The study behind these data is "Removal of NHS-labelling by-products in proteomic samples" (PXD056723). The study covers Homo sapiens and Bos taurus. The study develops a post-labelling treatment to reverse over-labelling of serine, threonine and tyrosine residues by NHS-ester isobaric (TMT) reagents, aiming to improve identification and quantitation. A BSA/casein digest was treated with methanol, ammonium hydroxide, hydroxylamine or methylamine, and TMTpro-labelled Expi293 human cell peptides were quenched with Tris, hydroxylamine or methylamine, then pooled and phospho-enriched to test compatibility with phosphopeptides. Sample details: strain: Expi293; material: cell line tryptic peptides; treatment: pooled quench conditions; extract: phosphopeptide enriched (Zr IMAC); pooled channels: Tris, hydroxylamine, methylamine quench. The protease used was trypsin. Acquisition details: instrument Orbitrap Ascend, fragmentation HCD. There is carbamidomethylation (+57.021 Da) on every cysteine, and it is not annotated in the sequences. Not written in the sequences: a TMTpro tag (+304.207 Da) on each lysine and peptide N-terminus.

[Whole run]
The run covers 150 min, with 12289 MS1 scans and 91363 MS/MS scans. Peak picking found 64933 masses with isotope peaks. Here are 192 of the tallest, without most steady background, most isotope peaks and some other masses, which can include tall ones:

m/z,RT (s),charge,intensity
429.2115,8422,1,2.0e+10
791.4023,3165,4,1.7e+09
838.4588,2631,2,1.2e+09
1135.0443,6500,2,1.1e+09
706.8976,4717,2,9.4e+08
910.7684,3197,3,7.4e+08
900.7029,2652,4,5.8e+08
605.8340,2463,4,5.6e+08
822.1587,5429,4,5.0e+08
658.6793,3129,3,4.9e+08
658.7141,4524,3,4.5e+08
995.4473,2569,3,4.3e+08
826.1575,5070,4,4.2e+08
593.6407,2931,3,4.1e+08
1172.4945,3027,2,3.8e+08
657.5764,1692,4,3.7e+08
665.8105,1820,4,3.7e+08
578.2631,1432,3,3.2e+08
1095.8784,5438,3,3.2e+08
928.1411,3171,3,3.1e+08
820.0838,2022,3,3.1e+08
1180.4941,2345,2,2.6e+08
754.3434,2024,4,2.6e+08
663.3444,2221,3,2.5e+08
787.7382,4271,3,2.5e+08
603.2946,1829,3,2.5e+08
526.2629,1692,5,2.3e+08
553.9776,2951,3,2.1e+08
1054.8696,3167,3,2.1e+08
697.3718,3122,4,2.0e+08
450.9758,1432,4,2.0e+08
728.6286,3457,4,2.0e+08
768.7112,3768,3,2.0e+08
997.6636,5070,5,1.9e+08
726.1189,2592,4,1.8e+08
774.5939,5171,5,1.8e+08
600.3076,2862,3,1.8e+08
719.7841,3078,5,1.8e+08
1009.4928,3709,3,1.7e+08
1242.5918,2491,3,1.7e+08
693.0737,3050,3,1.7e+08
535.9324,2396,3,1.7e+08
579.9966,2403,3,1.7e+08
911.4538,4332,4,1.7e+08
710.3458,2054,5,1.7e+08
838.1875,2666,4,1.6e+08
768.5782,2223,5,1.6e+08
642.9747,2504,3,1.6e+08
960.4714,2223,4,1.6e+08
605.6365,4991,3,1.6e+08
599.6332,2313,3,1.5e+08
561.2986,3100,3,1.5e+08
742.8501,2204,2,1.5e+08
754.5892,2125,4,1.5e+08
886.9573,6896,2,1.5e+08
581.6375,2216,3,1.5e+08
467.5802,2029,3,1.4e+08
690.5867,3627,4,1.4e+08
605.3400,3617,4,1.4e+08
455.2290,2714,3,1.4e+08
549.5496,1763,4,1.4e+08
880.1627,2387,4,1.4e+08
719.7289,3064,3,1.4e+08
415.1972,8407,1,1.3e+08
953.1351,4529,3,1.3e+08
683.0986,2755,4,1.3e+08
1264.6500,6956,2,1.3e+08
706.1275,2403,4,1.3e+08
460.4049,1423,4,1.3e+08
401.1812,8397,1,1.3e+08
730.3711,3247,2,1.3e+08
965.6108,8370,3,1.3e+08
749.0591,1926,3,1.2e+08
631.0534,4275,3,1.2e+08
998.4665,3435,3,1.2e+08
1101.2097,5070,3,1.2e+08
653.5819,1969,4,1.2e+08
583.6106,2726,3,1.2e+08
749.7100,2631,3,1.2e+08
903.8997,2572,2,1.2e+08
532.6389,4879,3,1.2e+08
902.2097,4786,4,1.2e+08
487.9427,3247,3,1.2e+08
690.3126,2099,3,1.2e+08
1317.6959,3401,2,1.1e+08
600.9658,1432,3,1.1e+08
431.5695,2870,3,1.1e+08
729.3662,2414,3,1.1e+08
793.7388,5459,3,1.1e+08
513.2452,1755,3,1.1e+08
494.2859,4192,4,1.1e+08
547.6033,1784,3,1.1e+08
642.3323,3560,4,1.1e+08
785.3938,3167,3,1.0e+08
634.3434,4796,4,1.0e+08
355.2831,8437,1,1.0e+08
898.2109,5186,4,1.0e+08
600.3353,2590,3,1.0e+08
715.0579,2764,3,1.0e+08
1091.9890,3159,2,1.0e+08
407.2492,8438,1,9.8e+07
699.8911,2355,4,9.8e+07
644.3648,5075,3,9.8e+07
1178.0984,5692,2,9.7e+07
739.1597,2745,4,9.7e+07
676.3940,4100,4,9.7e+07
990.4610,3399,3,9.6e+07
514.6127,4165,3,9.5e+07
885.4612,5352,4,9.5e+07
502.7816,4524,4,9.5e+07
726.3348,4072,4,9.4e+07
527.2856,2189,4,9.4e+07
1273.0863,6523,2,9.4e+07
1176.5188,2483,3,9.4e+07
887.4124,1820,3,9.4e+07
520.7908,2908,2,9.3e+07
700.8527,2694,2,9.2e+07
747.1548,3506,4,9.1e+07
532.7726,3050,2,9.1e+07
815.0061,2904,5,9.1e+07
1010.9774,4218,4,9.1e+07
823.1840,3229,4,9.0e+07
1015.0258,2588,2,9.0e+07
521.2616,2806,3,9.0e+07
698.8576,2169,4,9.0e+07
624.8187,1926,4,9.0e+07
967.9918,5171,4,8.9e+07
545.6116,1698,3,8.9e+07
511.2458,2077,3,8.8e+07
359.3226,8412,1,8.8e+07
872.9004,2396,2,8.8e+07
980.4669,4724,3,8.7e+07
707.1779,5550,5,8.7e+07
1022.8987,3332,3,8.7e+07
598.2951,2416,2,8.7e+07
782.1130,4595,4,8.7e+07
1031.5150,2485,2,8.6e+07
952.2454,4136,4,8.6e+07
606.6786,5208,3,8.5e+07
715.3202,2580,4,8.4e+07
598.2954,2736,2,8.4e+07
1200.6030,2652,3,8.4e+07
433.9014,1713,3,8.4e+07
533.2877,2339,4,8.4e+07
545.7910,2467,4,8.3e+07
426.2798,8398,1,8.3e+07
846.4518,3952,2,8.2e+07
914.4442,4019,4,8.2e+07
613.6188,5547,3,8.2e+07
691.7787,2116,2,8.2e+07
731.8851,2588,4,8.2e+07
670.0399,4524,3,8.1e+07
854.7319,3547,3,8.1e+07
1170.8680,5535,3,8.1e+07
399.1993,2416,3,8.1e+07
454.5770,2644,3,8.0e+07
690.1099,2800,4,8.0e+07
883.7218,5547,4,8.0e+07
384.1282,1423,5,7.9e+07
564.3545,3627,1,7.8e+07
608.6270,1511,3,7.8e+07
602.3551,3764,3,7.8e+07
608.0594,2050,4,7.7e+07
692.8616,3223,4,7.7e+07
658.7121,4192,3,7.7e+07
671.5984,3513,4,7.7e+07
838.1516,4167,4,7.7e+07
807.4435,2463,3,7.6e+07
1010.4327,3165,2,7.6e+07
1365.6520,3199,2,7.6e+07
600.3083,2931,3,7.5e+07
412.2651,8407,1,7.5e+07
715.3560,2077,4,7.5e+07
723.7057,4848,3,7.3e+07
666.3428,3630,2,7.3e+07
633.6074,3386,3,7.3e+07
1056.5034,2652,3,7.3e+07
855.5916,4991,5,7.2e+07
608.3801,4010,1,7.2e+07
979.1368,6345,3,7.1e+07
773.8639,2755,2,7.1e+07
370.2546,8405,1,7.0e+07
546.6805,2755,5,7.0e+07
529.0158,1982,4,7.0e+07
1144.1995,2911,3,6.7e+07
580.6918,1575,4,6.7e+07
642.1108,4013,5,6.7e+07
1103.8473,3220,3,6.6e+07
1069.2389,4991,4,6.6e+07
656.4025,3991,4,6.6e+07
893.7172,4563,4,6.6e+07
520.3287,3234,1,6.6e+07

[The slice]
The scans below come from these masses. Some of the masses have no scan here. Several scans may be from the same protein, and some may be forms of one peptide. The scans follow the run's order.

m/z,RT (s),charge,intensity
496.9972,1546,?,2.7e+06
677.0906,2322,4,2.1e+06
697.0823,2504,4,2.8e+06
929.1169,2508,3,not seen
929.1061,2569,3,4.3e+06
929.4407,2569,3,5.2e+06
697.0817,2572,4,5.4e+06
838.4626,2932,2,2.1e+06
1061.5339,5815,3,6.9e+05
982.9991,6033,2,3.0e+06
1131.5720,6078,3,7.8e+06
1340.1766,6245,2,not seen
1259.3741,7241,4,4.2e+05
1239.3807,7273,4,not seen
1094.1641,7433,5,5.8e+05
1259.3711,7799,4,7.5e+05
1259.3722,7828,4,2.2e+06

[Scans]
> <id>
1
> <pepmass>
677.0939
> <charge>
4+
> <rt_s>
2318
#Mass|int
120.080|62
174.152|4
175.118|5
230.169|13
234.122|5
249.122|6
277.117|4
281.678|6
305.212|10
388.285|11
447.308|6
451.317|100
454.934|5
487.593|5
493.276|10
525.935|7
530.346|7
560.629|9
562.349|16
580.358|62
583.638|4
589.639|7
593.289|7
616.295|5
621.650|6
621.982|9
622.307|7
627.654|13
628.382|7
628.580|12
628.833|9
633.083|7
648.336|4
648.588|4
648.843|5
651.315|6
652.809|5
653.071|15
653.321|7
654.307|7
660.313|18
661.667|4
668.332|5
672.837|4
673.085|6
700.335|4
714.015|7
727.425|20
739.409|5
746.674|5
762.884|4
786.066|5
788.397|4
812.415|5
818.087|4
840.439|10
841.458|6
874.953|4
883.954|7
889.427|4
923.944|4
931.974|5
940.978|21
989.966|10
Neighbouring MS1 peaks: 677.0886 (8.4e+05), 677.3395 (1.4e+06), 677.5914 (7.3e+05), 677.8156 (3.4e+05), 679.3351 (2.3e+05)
Ion assignments: 451.317 [y1]; 120.080 [immonium F]; 580.358 [y2]; 940.978 [b12-H3PO4++]; 727.425 [y3]; 660.313 [b12+++]; 562.349 [y2-H2O]; 840.439 [b10-H3PO4++]; 305.212 [intact tag]; 989.966 [b12++]; 593.289 [b10+++]; 530.346 [b4-H3PO4++]; 883.954 [b11-H3PO4++]; 525.935 [b8+++]; 673.085 [p-NH3++++ iso1]; 447.308 [b2++]; 249.122 [int. FE-CO]; 281.678 [y2-H2O++]; 739.409 [b8-H3PO4++]; 487.593 [b7+++]; 788.397 [b8++]; 923.944 [b11-H2O++]; 277.117 [int. FE]; 672.837 [p-NH3++++]; 889.427 [b10++]
Candidates, best first:
- RKPS[+79.9663]TSDDSDSNFEK	0.85
- RKPSTS[+79.9663]DDSDSNFEK	0.10
From: DNA topoisomerase 2-alpha (TOP2A, P11388)

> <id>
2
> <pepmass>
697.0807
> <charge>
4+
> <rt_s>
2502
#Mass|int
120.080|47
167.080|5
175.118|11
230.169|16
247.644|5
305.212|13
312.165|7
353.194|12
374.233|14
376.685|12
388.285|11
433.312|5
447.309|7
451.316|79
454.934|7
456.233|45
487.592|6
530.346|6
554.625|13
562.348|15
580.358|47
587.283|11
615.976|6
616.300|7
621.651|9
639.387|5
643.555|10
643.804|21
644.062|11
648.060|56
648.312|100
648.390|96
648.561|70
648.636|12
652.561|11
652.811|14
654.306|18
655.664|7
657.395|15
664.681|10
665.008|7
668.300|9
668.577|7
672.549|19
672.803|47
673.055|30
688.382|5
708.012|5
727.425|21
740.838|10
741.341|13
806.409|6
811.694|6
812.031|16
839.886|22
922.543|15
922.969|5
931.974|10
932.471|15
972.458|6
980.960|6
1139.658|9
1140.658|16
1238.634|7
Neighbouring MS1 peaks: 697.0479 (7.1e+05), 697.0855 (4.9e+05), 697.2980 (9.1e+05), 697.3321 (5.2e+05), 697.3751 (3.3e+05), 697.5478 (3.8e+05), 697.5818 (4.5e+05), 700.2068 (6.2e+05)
Ion assignments: 451.316 [y1]; 580.358 [y2]; 120.080 [immonium F]; 727.425 [y3]; 1140.658 [b4-NH3]; 562.348 [y2-H2O]; 305.212 [intact tag]; 1139.658 [b4-H2O]; 447.309 [b2++]; 980.960 [b12-H3PO4++]; 530.346 [b4-H3PO4++]; 433.312 [a1]
Candidates, best first:
- RKPS[+79.9663]TS[+79.9663]DDSDSNFEK	0.40
- RKPS[+79.9663]TSDDS[+79.9663]DSNFEK	0.15
- RKPS[+79.9663]T[+79.9663]SDDSDSNFEK	0.15
- RKPS[+79.9663]TSDDSDS[+79.9663]NFEK	0.05
From: DNA topoisomerase 2-alpha (TOP2A, P11388), if the peptide is right

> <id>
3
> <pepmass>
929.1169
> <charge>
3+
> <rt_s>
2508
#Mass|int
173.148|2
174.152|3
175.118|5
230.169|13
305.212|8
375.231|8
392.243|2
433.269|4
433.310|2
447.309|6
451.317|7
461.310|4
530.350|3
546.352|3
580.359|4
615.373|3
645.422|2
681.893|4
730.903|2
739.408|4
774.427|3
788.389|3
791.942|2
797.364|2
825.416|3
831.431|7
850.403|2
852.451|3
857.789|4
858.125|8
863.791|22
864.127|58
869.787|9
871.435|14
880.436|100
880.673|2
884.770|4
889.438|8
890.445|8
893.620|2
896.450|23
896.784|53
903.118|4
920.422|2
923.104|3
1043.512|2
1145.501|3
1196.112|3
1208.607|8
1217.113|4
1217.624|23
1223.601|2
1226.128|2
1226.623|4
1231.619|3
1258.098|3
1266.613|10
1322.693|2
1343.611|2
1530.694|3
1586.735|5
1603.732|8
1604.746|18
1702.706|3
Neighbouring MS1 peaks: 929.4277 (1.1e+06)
Compared with scan 1, this peptide measures about 79.98 Da heavier. The peaks in common include that scan's b2++, b8++, y1 and y2.
Ion assignments: 880.436 [b10-H3PO4++]; 896.784 [p-H3PO4+++ iso1]; 896.450 [p-H3PO4+++]; 305.212 [intact tag]; 451.317 [y1]; 447.309 [b2++]; 461.310 [b1]; 739.408 [b8-H3PO4++]; 580.359 [y2]; 681.893 [b7-H3PO4++]; 788.389 [b8++]; 530.350 [b4-H3PO4++]; 1530.694 [y11-H3PO4]; 923.104 [p-H2O+++]; 893.620 [b2]; 920.422 [b10-H2O++]; 433.310 [a1]; 1043.512 [y6]; 730.903 [b7++]
Candidates, best first:
- RKPS[+79.9663]TSDDS[+79.9663]DSNFEK	0.65
- RKPS[+79.9663]TSDDSDS[+79.9663]NFEK	0.15
- RKPSTS[+79.9663]DDS[+79.9663]DSNFEK	0.05
From: DNA topoisomerase 2-alpha (TOP2A, P11388)

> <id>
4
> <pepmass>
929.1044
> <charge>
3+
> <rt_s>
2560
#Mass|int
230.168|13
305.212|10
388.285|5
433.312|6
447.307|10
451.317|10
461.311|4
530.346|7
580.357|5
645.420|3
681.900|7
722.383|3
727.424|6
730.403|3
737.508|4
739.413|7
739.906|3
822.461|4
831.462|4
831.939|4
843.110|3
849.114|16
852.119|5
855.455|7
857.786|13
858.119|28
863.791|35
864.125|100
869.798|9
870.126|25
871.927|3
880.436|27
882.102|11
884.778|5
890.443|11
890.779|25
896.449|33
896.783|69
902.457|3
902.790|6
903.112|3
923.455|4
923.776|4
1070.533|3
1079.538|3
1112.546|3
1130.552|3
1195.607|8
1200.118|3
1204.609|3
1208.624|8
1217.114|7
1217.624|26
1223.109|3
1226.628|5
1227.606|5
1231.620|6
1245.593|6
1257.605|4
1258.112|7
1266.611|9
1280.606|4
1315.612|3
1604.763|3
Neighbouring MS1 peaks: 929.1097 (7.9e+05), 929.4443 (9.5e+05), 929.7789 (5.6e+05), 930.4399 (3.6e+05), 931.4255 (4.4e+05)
Against scan 1, this peptide measures about 79.94 Da heavier. Shared peaks include that scan's b2++, y1, y2 and y3.
Ion assignments: 896.783 [p-H3PO4+++ iso1]; 896.449 [p-H3PO4+++]; 447.307 [b2++]; 451.317 [y1]; 305.212 [intact tag]; 739.413 [b8-H3PO4++]; 681.900 [b7-H3PO4++]; 530.346 [b4-H3PO4++]; 727.424 [y3]; 433.312 [a1]; 580.357 [y2]; 461.311 [b1]; 1112.546 [y7-H3PO4]
Candidates, best first:
- RKPS[+79.9663]TSDDS[+79.9663]DSNFEK	0.75
- RKPS[+79.9663]TSDDSDS[+79.9663]NFEK	0.10
- RKPSTS[+79.9663]DDS[+79.9663]DSNFEK	0.05
From: DNA topoisomerase 2-alpha (TOP2A, P11388)

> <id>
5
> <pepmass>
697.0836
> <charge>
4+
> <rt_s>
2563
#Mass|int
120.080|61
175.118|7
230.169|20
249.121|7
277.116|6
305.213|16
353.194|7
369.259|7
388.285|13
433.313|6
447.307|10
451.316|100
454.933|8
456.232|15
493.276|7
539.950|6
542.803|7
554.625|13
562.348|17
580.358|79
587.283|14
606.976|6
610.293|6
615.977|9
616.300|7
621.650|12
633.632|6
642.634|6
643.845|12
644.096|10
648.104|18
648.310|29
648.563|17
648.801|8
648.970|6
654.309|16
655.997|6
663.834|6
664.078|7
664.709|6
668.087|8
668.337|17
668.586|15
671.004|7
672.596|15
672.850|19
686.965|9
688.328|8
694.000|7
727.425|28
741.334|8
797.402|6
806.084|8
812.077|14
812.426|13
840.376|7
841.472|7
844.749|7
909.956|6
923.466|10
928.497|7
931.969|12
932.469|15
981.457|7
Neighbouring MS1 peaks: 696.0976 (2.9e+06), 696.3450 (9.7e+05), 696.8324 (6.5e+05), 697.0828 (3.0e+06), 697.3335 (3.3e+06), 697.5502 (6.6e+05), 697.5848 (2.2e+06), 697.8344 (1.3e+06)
Ion assignments: 451.316 [y1]; 580.358 [y2]; 120.080 [immonium F]; 727.425 [y3]; 672.850 [p-H3PO4++++ iso1]; 562.348 [y2-H2O]; 305.213 [intact tag]; 456.232 [y5-NH3++]; 672.596 [p-H3PO4++++]; 447.307 [b2++]; 686.965 [b12+++]; 928.497 [y5]; 841.472 [y4]; 433.313 [a1]
Candidates, best first:
- RKPS[+79.9663]TS[+79.9663]DDSDSNFEK	0.20
- RKPSTS[+79.9663]DDS[+79.9663]DSNFEK	0.20
- RKPST[+79.9663]S[+79.9663]DDSDSNFEK	0.10
- RKPS[+79.9663]TSDDS[+79.9663]DSNFEK	0.10
From: DNA topoisomerase 2-alpha (TOP2A, P11388), if the peptide is right

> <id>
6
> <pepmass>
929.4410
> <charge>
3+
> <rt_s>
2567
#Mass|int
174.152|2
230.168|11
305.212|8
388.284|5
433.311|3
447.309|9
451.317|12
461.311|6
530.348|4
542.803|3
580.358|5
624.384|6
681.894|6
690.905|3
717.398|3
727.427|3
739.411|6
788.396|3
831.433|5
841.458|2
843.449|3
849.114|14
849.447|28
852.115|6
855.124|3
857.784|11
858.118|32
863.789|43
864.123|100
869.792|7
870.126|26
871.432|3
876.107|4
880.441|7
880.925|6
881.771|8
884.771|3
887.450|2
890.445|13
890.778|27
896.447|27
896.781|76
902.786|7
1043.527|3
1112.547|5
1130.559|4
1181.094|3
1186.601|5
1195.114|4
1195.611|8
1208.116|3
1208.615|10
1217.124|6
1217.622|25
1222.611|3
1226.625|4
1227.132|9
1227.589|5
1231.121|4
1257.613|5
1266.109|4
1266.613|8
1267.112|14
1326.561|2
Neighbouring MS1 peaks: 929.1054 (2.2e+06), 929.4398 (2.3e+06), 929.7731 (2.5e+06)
Ion assignments: 896.781 [p-H3PO4+++ iso1]; 896.447 [p-H3PO4+++]; 451.317 [y1]; 447.309 [b2++]; 305.212 [intact tag]; 681.894 [b7-H3PO4++]; 739.411 [b8-H3PO4++]; 624.384 [b6-H3PO4++]; 461.311 [b1]; 1112.547 [y7-H3PO4]; 580.358 [y2]; 530.348 [b4-H3PO4++]; 1043.527 [y6]; 788.396 [b8++]; 727.427 [y3]; 433.311 [a1]; 841.458 [y4]
Candidates, best first:
- RKPS[+79.9663]TSDDS[+79.9663]DSNFEK via the M+1 peak	0.65
- RKPSTS[+79.9663]DDS[+79.9663]DSNFEK via the M+1 peak	0.15
- RKPS[+79.9663]TSDDSDS[+79.9663]NFEK via the M+1 peak	0.10
From: DNA topoisomerase 2-alpha (TOP2A, P11388)

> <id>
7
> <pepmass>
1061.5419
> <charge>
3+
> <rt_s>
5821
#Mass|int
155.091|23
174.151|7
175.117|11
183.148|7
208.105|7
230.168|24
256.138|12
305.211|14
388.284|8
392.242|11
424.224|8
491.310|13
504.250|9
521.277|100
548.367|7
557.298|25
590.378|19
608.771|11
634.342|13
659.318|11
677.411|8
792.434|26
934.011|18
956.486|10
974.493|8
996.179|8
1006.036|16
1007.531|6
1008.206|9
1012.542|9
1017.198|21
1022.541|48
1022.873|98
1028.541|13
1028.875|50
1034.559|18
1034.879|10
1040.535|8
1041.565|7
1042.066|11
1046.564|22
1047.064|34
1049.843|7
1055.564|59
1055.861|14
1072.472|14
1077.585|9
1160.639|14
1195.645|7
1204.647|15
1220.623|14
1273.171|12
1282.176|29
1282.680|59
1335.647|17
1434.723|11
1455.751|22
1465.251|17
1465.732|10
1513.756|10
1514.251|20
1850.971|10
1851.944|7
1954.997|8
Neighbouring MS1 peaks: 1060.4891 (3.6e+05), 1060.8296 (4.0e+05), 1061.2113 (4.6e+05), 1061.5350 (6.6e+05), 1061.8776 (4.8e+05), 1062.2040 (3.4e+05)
Ion assignments: 1282.680 [b20-H3PO4++ iso1]; 1055.564 [b15++]; 1028.875 [p-H3PO4+++]; 1047.064 [b15-NH3++]; 1282.176 [b20-H3PO4++]; 792.434 [b5]; 1046.564 [b15-H2O++]; 1514.251 [b24++]; 590.378 [b3]; 1034.559 [b7]; 934.011 [b12++]; 1335.647 [b10]; 1006.036 [b14++]; 1220.623 [b9]; 1160.639 [b17++]; 305.211 [intact tag]; 1055.861 [p-NH3+++]; 491.310 [b2]; 1434.723 [b11]; 392.242 [b1]; 504.250 [y5-H2O]; 677.411 [b4]; 1195.645 [b18-NH3++]
Candidates, best first:
- SVVSDLEADDVKGSVPLSSS[+79.9663]PPATH	0.75
- SVVSDLEADDVKGSVPLSS[+79.9663]SPPATH	0.10
- SVVSDLEADDVKGSVPLS[+79.9663]SSPPATH	0.10
- SVVSDLEADDVKGSVPLSSSPPAT[+79.9663]H	0.05
From: DNA topoisomerase 2-alpha (TOP2A, P11388)

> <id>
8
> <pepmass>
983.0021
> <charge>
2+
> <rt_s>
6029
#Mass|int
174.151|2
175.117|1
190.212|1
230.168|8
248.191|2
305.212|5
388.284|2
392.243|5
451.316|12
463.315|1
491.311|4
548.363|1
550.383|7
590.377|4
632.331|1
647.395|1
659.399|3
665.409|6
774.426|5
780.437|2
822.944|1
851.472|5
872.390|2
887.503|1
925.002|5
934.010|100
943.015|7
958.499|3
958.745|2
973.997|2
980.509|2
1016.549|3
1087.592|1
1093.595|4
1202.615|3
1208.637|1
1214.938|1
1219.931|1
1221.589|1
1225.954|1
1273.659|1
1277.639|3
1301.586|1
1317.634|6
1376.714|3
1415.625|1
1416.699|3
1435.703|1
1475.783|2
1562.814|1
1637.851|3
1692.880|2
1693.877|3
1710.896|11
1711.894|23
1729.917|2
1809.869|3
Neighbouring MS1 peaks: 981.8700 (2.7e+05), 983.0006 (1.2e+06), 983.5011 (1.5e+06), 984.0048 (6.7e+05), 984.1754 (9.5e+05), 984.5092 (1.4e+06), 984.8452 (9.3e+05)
Ion assignments: 934.010 [p-H3PO4++]; 451.316 [y1]; 550.383 [y2]; 1317.634 [b10-H3PO4]; 665.409 [y3]; 392.243 [b1]; 305.212 [intact tag]; 774.426 [b5-H3PO4]; 851.472 [y5]; 491.311 [b2]; 1093.595 [y7]; 590.377 [b3]; 1376.714 [y10-H3PO4]; 1416.699 [b11-H3PO4]; 1016.549 [b7-H3PO4]; 1277.639 [y9-H3PO4]; 1202.615 [b9-H3PO4]; 659.399 [b4-H3PO4]; 973.997 [p-H2O++]; 780.437 [y4]; 980.509 [y6]; 1475.783 [y11-H3PO4]; 887.503 [b6-H3PO4]; 1415.625 [b10]; 463.315 [a2]; 1087.592 [b8-H3PO4]; 647.395 [y3-H2O]
Candidates, best first:
- SVVS[+79.9663]DLEADDVK	0.99
From: DNA topoisomerase 2-alpha (TOP2A, P11388)

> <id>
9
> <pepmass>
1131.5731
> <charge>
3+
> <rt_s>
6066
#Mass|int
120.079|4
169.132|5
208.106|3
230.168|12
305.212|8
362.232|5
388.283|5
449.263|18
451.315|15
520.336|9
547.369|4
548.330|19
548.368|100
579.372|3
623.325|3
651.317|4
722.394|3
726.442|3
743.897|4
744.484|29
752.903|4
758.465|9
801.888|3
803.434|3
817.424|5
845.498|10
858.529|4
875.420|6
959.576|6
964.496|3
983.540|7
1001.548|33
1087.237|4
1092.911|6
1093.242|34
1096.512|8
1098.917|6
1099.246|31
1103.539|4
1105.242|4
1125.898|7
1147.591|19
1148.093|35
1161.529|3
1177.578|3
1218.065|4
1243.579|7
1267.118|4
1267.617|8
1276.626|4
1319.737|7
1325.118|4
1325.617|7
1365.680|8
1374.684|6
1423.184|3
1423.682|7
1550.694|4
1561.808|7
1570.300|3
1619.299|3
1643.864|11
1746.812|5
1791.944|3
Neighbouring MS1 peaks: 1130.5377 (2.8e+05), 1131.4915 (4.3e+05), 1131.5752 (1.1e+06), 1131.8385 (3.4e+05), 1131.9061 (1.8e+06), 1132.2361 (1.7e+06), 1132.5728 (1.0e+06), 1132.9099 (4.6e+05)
Ion assignments: 548.368 [y2]; 1148.093 [y18++ iso1]; 1001.548 [b8-H3PO4]; 744.484 [y4]; 548.330 [b3]; 1147.591 [y18++]; 449.263 [b2]; 451.315 [y1]; 1643.864 [y12]; 845.498 [b6]; 758.465 [b5]; 520.336 [a3]; 1096.512 [b18++]; 305.212 [intact tag]; 1325.617 [b22++ iso1]; 1125.898 [p-NH3+++]; 959.576 [y6]; 1098.917 [p-H3PO4+++]; 875.420 [b14++]; 362.232 [b1]; 858.529 [y5]; 651.317 [int. PPATHF]; 752.903 [b13-H3PO4++]; 1325.118 [b22++]; 120.079 [immonium F]; 801.888 [b13++]; 964.496 [y14++]
Candidates, best first:
- GSVPLSSS[+79.9663]PPATHFPDETEITNPVPK	0.85
- GSVPLSS[+79.9663]SPPATHFPDETEITNPVPK	0.15
From: DNA topoisomerase 2-alpha (TOP2A, P11388)

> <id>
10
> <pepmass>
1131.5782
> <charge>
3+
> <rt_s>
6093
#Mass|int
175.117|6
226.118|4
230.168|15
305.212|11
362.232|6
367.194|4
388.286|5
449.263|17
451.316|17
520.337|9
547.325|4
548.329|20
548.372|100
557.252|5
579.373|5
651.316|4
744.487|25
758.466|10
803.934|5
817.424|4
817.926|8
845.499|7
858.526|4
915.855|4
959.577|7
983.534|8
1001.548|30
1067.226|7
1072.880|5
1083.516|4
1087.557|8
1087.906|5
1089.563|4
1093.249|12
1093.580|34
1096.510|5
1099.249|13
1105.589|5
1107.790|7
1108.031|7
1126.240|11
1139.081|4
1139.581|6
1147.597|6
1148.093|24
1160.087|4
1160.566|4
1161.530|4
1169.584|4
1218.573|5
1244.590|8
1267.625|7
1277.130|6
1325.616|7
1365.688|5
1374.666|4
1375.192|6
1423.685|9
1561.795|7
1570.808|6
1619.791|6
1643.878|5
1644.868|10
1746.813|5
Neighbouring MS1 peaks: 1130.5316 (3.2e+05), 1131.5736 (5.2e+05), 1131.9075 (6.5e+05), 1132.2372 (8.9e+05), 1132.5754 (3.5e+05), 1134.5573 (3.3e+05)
Same precursor as scan 9 and at about the same time. The peaks in common include that scan's b18++, y1, y2, y4, y5, y6, y12 and y18++.
Ion assignments: 548.372 [y2]; 1001.548 [b8-H3PO4]; 744.487 [y4]; 548.329 [b3]; 449.263 [b2]; 451.316 [y1]; 305.212 [intact tag]; 758.466 [b5]; 520.337 [a3]; 959.577 [y6]; 845.499 [b6]; 362.232 [b1]; 1139.581 [y18-NH3++ iso1]; 1147.597 [y18++]; 1643.878 [y12]; 1096.510 [b18++]; 1374.666 [y22++]; 858.526 [y5]; 651.316 [int. PPATHF]; 1139.081 [y18-NH3++]; 367.194 [int. PPAT]
Candidates, best first:
- GSVPLSSS[+79.9663]PPATHFPDETEITNPVPK	0.80
- GSVPLSS[+79.9663]SPPATHFPDETEITNPVPK	0.15
From: DNA topoisomerase 2-alpha (TOP2A, P11388)

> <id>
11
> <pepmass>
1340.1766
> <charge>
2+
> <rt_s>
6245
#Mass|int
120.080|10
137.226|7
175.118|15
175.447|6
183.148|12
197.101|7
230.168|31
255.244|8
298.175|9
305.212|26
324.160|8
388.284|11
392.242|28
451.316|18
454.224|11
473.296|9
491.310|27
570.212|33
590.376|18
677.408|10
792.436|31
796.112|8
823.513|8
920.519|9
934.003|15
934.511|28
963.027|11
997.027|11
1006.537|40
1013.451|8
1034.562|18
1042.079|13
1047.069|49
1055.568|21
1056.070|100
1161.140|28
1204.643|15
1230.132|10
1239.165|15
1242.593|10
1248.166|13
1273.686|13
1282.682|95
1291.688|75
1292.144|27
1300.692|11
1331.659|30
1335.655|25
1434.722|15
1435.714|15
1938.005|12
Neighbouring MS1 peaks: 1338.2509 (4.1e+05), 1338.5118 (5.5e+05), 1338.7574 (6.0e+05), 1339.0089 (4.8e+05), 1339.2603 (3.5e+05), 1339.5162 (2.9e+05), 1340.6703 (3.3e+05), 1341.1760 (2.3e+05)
Ion assignments: 1047.069 [b15-NH3++]; 570.212 [y5]; 792.436 [b5]; 1331.659 [p-NH3++]; 392.242 [b1]; 934.511 [b12++ iso1]; 491.310 [b2]; 305.212 [intact tag]; 1335.655 [b10]; 1055.568 [b15++]; 590.376 [b3]; 1034.562 [b7]; 1435.714 [b11 iso1]; 1434.722 [b11]; 934.003 [b12++]; 997.027 [b14-H2O++]; 677.408 [b4]; 473.296 [b2-H2O]
Candidates, best first:
- SVVSDLEADDVKGSVPLS[+79.9663]SS	0.50
- SVVSDLEADDVKGSVPLSS[+79.9663]S	0.40
- SVVSDLEADDVKGS[+79.9663]VPLSSS	0.05
From: DNA topoisomerase 2-alpha (TOP2A, P11388)

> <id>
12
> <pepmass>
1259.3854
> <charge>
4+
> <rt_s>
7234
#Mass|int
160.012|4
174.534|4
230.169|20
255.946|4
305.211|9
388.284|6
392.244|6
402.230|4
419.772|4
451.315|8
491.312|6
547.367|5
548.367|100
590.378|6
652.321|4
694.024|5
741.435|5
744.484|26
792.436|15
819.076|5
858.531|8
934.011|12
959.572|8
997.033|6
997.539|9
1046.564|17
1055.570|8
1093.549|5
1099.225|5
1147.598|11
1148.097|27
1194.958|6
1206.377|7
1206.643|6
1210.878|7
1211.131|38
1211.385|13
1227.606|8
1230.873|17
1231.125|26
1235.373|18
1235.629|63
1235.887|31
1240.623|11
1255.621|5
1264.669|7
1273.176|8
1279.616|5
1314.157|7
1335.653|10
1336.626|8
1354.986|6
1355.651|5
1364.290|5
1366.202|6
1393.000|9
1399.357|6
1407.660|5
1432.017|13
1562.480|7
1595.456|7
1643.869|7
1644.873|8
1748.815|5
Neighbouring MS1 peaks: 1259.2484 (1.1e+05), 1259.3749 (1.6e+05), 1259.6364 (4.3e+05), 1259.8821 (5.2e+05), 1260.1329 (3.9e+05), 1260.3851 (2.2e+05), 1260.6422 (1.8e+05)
Relative to scan 9, this peptide measures about 1641.82 Da heavier. Recurring here: that scan's y1, y2, y4, y5, y6, y12 and y18++.
Ion assignments: 548.367 [y2]; 1235.629 [b18-NH3++]; 1148.097 [y18++ iso1]; 744.484 [y4]; 1046.564 [b15-H3PO4++]; 792.436 [b5]; 934.011 [b12++]; 1147.598 [y18++]; 1335.653 [b10]; 1393.000 [b33+++]; 997.539 [b14-H3PO4++ iso1]; 305.211 [intact tag]; 451.315 [y1]; 959.572 [y6]; 858.531 [y5]; 1644.873 [y12 iso1]; 1643.869 [y12]; 997.033 [b14-H3PO4++]; 491.312 [b2]; 392.244 [b1]; 590.378 [b3]
Candidates, best first:
- SVVSDLEADDVKGS[+79.9663]VPLSSS[+79.9663]PPATHFPDETEITNPVPK	0.55
- SVVSDLEADDVKGS[+79.9663]VPLS[+79.9663]SSPPATHFPDETEITNPVPK	0.10
- SVVSDLEADDVKGS[+79.9663]VPLSS[+79.9663]SPPATHFPDETEITNPVPK	0.10
- SVVSDLEADDVKGSVPLS[+79.9663]SS[+79.9663]PPATHFPDETEITNPVPK	0.05
From: DNA topoisomerase 2-alpha (TOP2A, P11388), if the peptide is right

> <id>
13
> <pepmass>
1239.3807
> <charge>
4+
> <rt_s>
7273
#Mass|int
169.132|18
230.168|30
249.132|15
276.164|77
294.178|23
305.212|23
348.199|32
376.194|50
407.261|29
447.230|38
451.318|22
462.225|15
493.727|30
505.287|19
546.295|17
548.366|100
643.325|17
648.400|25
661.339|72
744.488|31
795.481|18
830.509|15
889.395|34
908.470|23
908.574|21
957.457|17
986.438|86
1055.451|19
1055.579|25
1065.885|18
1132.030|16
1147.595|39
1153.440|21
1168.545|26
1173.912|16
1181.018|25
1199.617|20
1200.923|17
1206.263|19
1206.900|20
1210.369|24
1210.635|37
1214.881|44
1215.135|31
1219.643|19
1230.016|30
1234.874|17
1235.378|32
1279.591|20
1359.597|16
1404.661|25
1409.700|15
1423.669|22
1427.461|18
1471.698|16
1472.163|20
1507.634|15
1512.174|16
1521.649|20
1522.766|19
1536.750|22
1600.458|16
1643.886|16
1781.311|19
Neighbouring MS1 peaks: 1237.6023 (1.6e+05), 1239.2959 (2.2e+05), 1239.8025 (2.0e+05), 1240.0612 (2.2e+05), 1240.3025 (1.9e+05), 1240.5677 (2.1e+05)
Ion assignments: 548.366 [y2]; 1214.881 [p-H3PO4++++]; 1147.595 [y18++]; 1215.135 [p-H3PO4++++ iso1]; 744.488 [y4]; 305.212 [intact tag]; 451.318 [y1]; 1234.874 [p-H2O++++]
Candidates, best first:
- SVVS[+79.9663]DLEADDVKGSVPLSSSPPATHFPDETEITNPVPK	0.30
- SVVSDLEADDVKGSVPLSSS[+79.9663]PPATHFPDETEITNPVPK	0.15
- S[+79.9663]VVSDLEADDVKGSVPLSSSPPATHFPDETEITNPVPK	0.05
From: DNA topoisomerase 2-alpha (TOP2A, P11388), if the peptide is right

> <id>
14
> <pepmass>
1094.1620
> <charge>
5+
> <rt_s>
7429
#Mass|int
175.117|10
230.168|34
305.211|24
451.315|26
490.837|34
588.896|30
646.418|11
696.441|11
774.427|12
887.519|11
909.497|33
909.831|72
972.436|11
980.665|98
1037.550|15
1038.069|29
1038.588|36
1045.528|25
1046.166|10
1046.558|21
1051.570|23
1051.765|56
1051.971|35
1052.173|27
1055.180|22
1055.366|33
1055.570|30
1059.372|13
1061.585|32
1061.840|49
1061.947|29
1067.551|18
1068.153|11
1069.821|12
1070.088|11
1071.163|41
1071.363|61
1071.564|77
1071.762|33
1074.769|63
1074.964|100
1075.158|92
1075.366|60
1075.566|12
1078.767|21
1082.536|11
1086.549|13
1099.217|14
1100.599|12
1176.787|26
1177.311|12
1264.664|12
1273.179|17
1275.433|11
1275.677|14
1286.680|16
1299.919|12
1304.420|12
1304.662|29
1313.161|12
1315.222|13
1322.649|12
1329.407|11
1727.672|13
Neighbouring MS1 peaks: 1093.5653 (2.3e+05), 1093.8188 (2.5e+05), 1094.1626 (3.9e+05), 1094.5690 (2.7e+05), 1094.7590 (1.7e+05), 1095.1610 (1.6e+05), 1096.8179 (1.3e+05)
Ion assignments: 980.665 [y3]; 909.831 [y19+++ iso1]; 1038.588 [y13++]; 490.837 [y3++]; 909.497 [y19+++]; 588.896 [y5++]; 451.315 [y1]; 1176.787 [y5]; 305.211 [intact tag]; 1046.558 [b15-H3PO4++]; 1086.549 [b15-H2O++]; 1315.222 [y18++]; 774.427 [b5-H3PO4]; 696.441 [y7++]
Candidates, best first:
- SVVS[+79.9663]DLEADDVKGSVPLSSS[+79.9663]PPATHFPDETEITNPVPKK	0.40
- SVVS[+79.9663]DLEADDVKGS[+79.9663]VPLSSSPPATHFPDETEITNPVPKK	0.15
- SVVS[+79.9663]DLEADDVKGSVPLSS[+79.9663]SPPATHFPDETEITNPVPKK	0.10
- SVVS[+79.9663]DLEADDVKGSVPLS[+79.9663]SSPPATHFPDETEITNPVPKK	0.10
From: DNA topoisomerase 2-alpha (TOP2A, P11388), if the peptide is right

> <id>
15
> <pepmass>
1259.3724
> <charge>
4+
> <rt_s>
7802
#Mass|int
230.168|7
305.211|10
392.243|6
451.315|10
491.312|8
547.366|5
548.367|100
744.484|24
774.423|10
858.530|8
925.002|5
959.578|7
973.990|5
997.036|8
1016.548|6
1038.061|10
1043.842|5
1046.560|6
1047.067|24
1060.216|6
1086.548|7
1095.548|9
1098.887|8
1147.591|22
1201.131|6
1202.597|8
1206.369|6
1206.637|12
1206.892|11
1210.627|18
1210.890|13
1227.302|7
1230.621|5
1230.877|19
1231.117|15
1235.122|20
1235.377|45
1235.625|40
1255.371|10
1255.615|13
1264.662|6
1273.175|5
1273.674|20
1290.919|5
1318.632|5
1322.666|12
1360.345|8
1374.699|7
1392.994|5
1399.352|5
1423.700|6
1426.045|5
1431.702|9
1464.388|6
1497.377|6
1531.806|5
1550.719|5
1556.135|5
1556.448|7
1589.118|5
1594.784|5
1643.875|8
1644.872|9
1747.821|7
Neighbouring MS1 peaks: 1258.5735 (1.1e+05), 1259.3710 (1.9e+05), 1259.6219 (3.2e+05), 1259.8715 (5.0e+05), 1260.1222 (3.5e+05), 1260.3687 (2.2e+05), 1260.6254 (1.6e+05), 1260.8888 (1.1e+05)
Compared with scan 9, this peptide measures about 1641.76 Da heavier. Recurring here: scan 9's y1, y2, y4, y5, y6, y12 and y18++.
Ion assignments: 548.367 [y2]; 1235.625 [b18-NH3++]; 744.484 [y4]; 1147.591 [y18++]; 1235.122 [b18-H2O++]; 1231.117 [y19++]; 305.211 [intact tag]; 774.423 [b5-H3PO4]; 451.315 [y1]; 1095.548 [b15++]; 1644.872 [y12 iso1]; 997.036 [b14-H3PO4++]; 858.530 [y5]; 1643.875 [y12]; 491.312 [b2]; 1202.597 [b9-H3PO4]; 959.578 [y6]; 1086.548 [b15-H2O++]; 1374.699 [y22++]; 1046.560 [b15-H3PO4++]; 1016.548 [b7-H3PO4]; 392.243 [b1]; 1392.994 [b33+++]; 973.990 [b12++]; 925.002 [b12-H3PO4++]
Candidates, best first:
- SVVS[+79.9663]DLEADDVKGSVPLSSS[+79.9663]PPATHFPDETEITNPVPK	0.55
- SVVS[+79.9663]DLEADDVKGSVPLS[+79.9663]SSPPATHFPDETEITNPVPK	0.25
- SVVS[+79.9663]DLEADDVKGSVPLSS[+79.9663]SPPATHFPDETEITNPVPK	0.10
From: DNA topoisomerase 2-alpha (TOP2A, P11388)

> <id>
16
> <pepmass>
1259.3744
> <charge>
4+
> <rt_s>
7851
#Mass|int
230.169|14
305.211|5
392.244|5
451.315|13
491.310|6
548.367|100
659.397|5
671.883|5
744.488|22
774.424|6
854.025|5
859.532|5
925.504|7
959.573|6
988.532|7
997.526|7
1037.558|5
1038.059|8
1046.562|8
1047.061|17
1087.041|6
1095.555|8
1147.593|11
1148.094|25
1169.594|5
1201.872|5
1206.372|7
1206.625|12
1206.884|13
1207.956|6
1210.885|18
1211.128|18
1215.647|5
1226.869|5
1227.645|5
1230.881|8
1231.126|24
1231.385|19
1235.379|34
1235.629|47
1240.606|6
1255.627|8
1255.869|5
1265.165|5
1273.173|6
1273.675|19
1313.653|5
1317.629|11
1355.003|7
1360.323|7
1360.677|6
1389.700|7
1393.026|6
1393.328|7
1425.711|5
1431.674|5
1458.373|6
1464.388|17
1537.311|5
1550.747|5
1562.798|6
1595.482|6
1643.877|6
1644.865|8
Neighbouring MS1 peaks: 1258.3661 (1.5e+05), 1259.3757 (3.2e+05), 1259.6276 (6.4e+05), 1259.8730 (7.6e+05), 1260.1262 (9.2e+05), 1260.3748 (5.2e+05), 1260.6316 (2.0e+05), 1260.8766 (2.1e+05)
Against scan 9, this peptide measures about 1641.77 Da heavier. Shared peaks include that scan's y1, y2, y4, y6, y12 and y18++.
Ion assignments: 548.367 [y2]; 1235.629 [b18-NH3++]; 1148.094 [y18++ iso1]; 744.488 [y4]; 1047.061 [b15-H3PO4++ iso1]; 451.315 [y1]; 1147.593 [y18++]; 1317.629 [b10-H3PO4]; 1046.562 [b15-H3PO4++]; 1095.555 [b15++]; 1643.877 [y12]; 774.424 [b5-H3PO4]; 1087.041 [b15-NH3++]; 959.573 [y6]; 491.310 [b2]; 392.244 [b1]; 659.397 [b4-H3PO4]; 305.211 [intact tag]
Candidates, best first:
- SVVS[+79.9663]DLEADDVKGSVPLSSS[+79.9663]PPATHFPDETEITNPVPK	0.60
- SVVS[+79.9663]DLEADDVKGSVPLS[+79.9663]SSPPATHFPDETEITNPVPK	0.10
- SVVS[+79.9663]DLEADDVKGSVPLSS[+79.9663]SPPATHFPDETEITNPVPK	0.10
From: DNA topoisomerase 2-alpha (TOP2A, P11388)

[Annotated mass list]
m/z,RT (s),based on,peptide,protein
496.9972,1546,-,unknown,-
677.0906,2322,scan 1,RKPS[+79.9663]TSDDSDSNFEK (site uncertain),TOP2A
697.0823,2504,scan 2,RKPS[+79.9663]TS[+79.9663]DDSDSNFEK (only a guess),"TOP2A, if the peptide is right"
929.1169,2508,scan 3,RKPS[+79.9663]TSDDS[+79.9663]DSNFEK (site uncertain),TOP2A
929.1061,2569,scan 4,RKPS[+79.9663]TSDDS[+79.9663]DSNFEK (site uncertain),TOP2A
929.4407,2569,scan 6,RKPS[+79.9663]TSDDS[+79.9663]DSNFEK via the M+1 peak (site uncertain),TOP2A
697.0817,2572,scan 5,RKPS[+79.9663]TS[+79.9663]DDSDSNFEK (only a guess),"TOP2A, if the peptide is right"
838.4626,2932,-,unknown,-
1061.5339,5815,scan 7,SVVSDLEADDVKGSVPLSSS[+79.9663]PPATH (site uncertain),TOP2A
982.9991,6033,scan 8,SVVS[+79.9663]DLEADDVK,TOP2A
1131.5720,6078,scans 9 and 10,GSVPLSSS[+79.9663]PPATHFPDETEITNPVPK (site uncertain),TOP2A
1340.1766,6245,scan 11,SVVSDLEADDVKGSVPLS[+79.9663]SS (site uncertain),TOP2A
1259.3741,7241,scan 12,SVVSDLEADDVKGS[+79.9663]VPLSSS[+79.9663]PPATHFPDETEITNPVPK (uncertain),"TOP2A, if the peptide is right"
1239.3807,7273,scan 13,SVVS[+79.9663]DLEADDVKGSVPLSSSPPATHFPDETEITNPVPK (only a guess),"TOP2A, if the peptide is right"
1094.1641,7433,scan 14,SVVS[+79.9663]DLEADDVKGSVPLSSS[+79.9663]PPATHFPDETEITNPVPKK (only a guess),"TOP2A, if the peptide is right"
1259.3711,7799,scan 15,SVVS[+79.9663]DLEADDVKGSVPLSSS[+79.9663]PPATHFPDETEITNPVPK (site uncertain),TOP2A
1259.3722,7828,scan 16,SVVS[+79.9663]DLEADDVKGSVPLSSS[+79.9663]PPATHFPDETEITNPVPK (site uncertain),TOP2A

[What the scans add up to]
- Scans 1, 3, 4, 6, 7, 8, 9, 10, 11, 15 and 16: 6 peptides of DNA topoisomerase 2-alpha (TOP2A, P11388). These scans cover residues 1374-1411 and 1466-1480 of its 1531 residues. Scans 2, 5, 12, 13 and 14 may belong here too.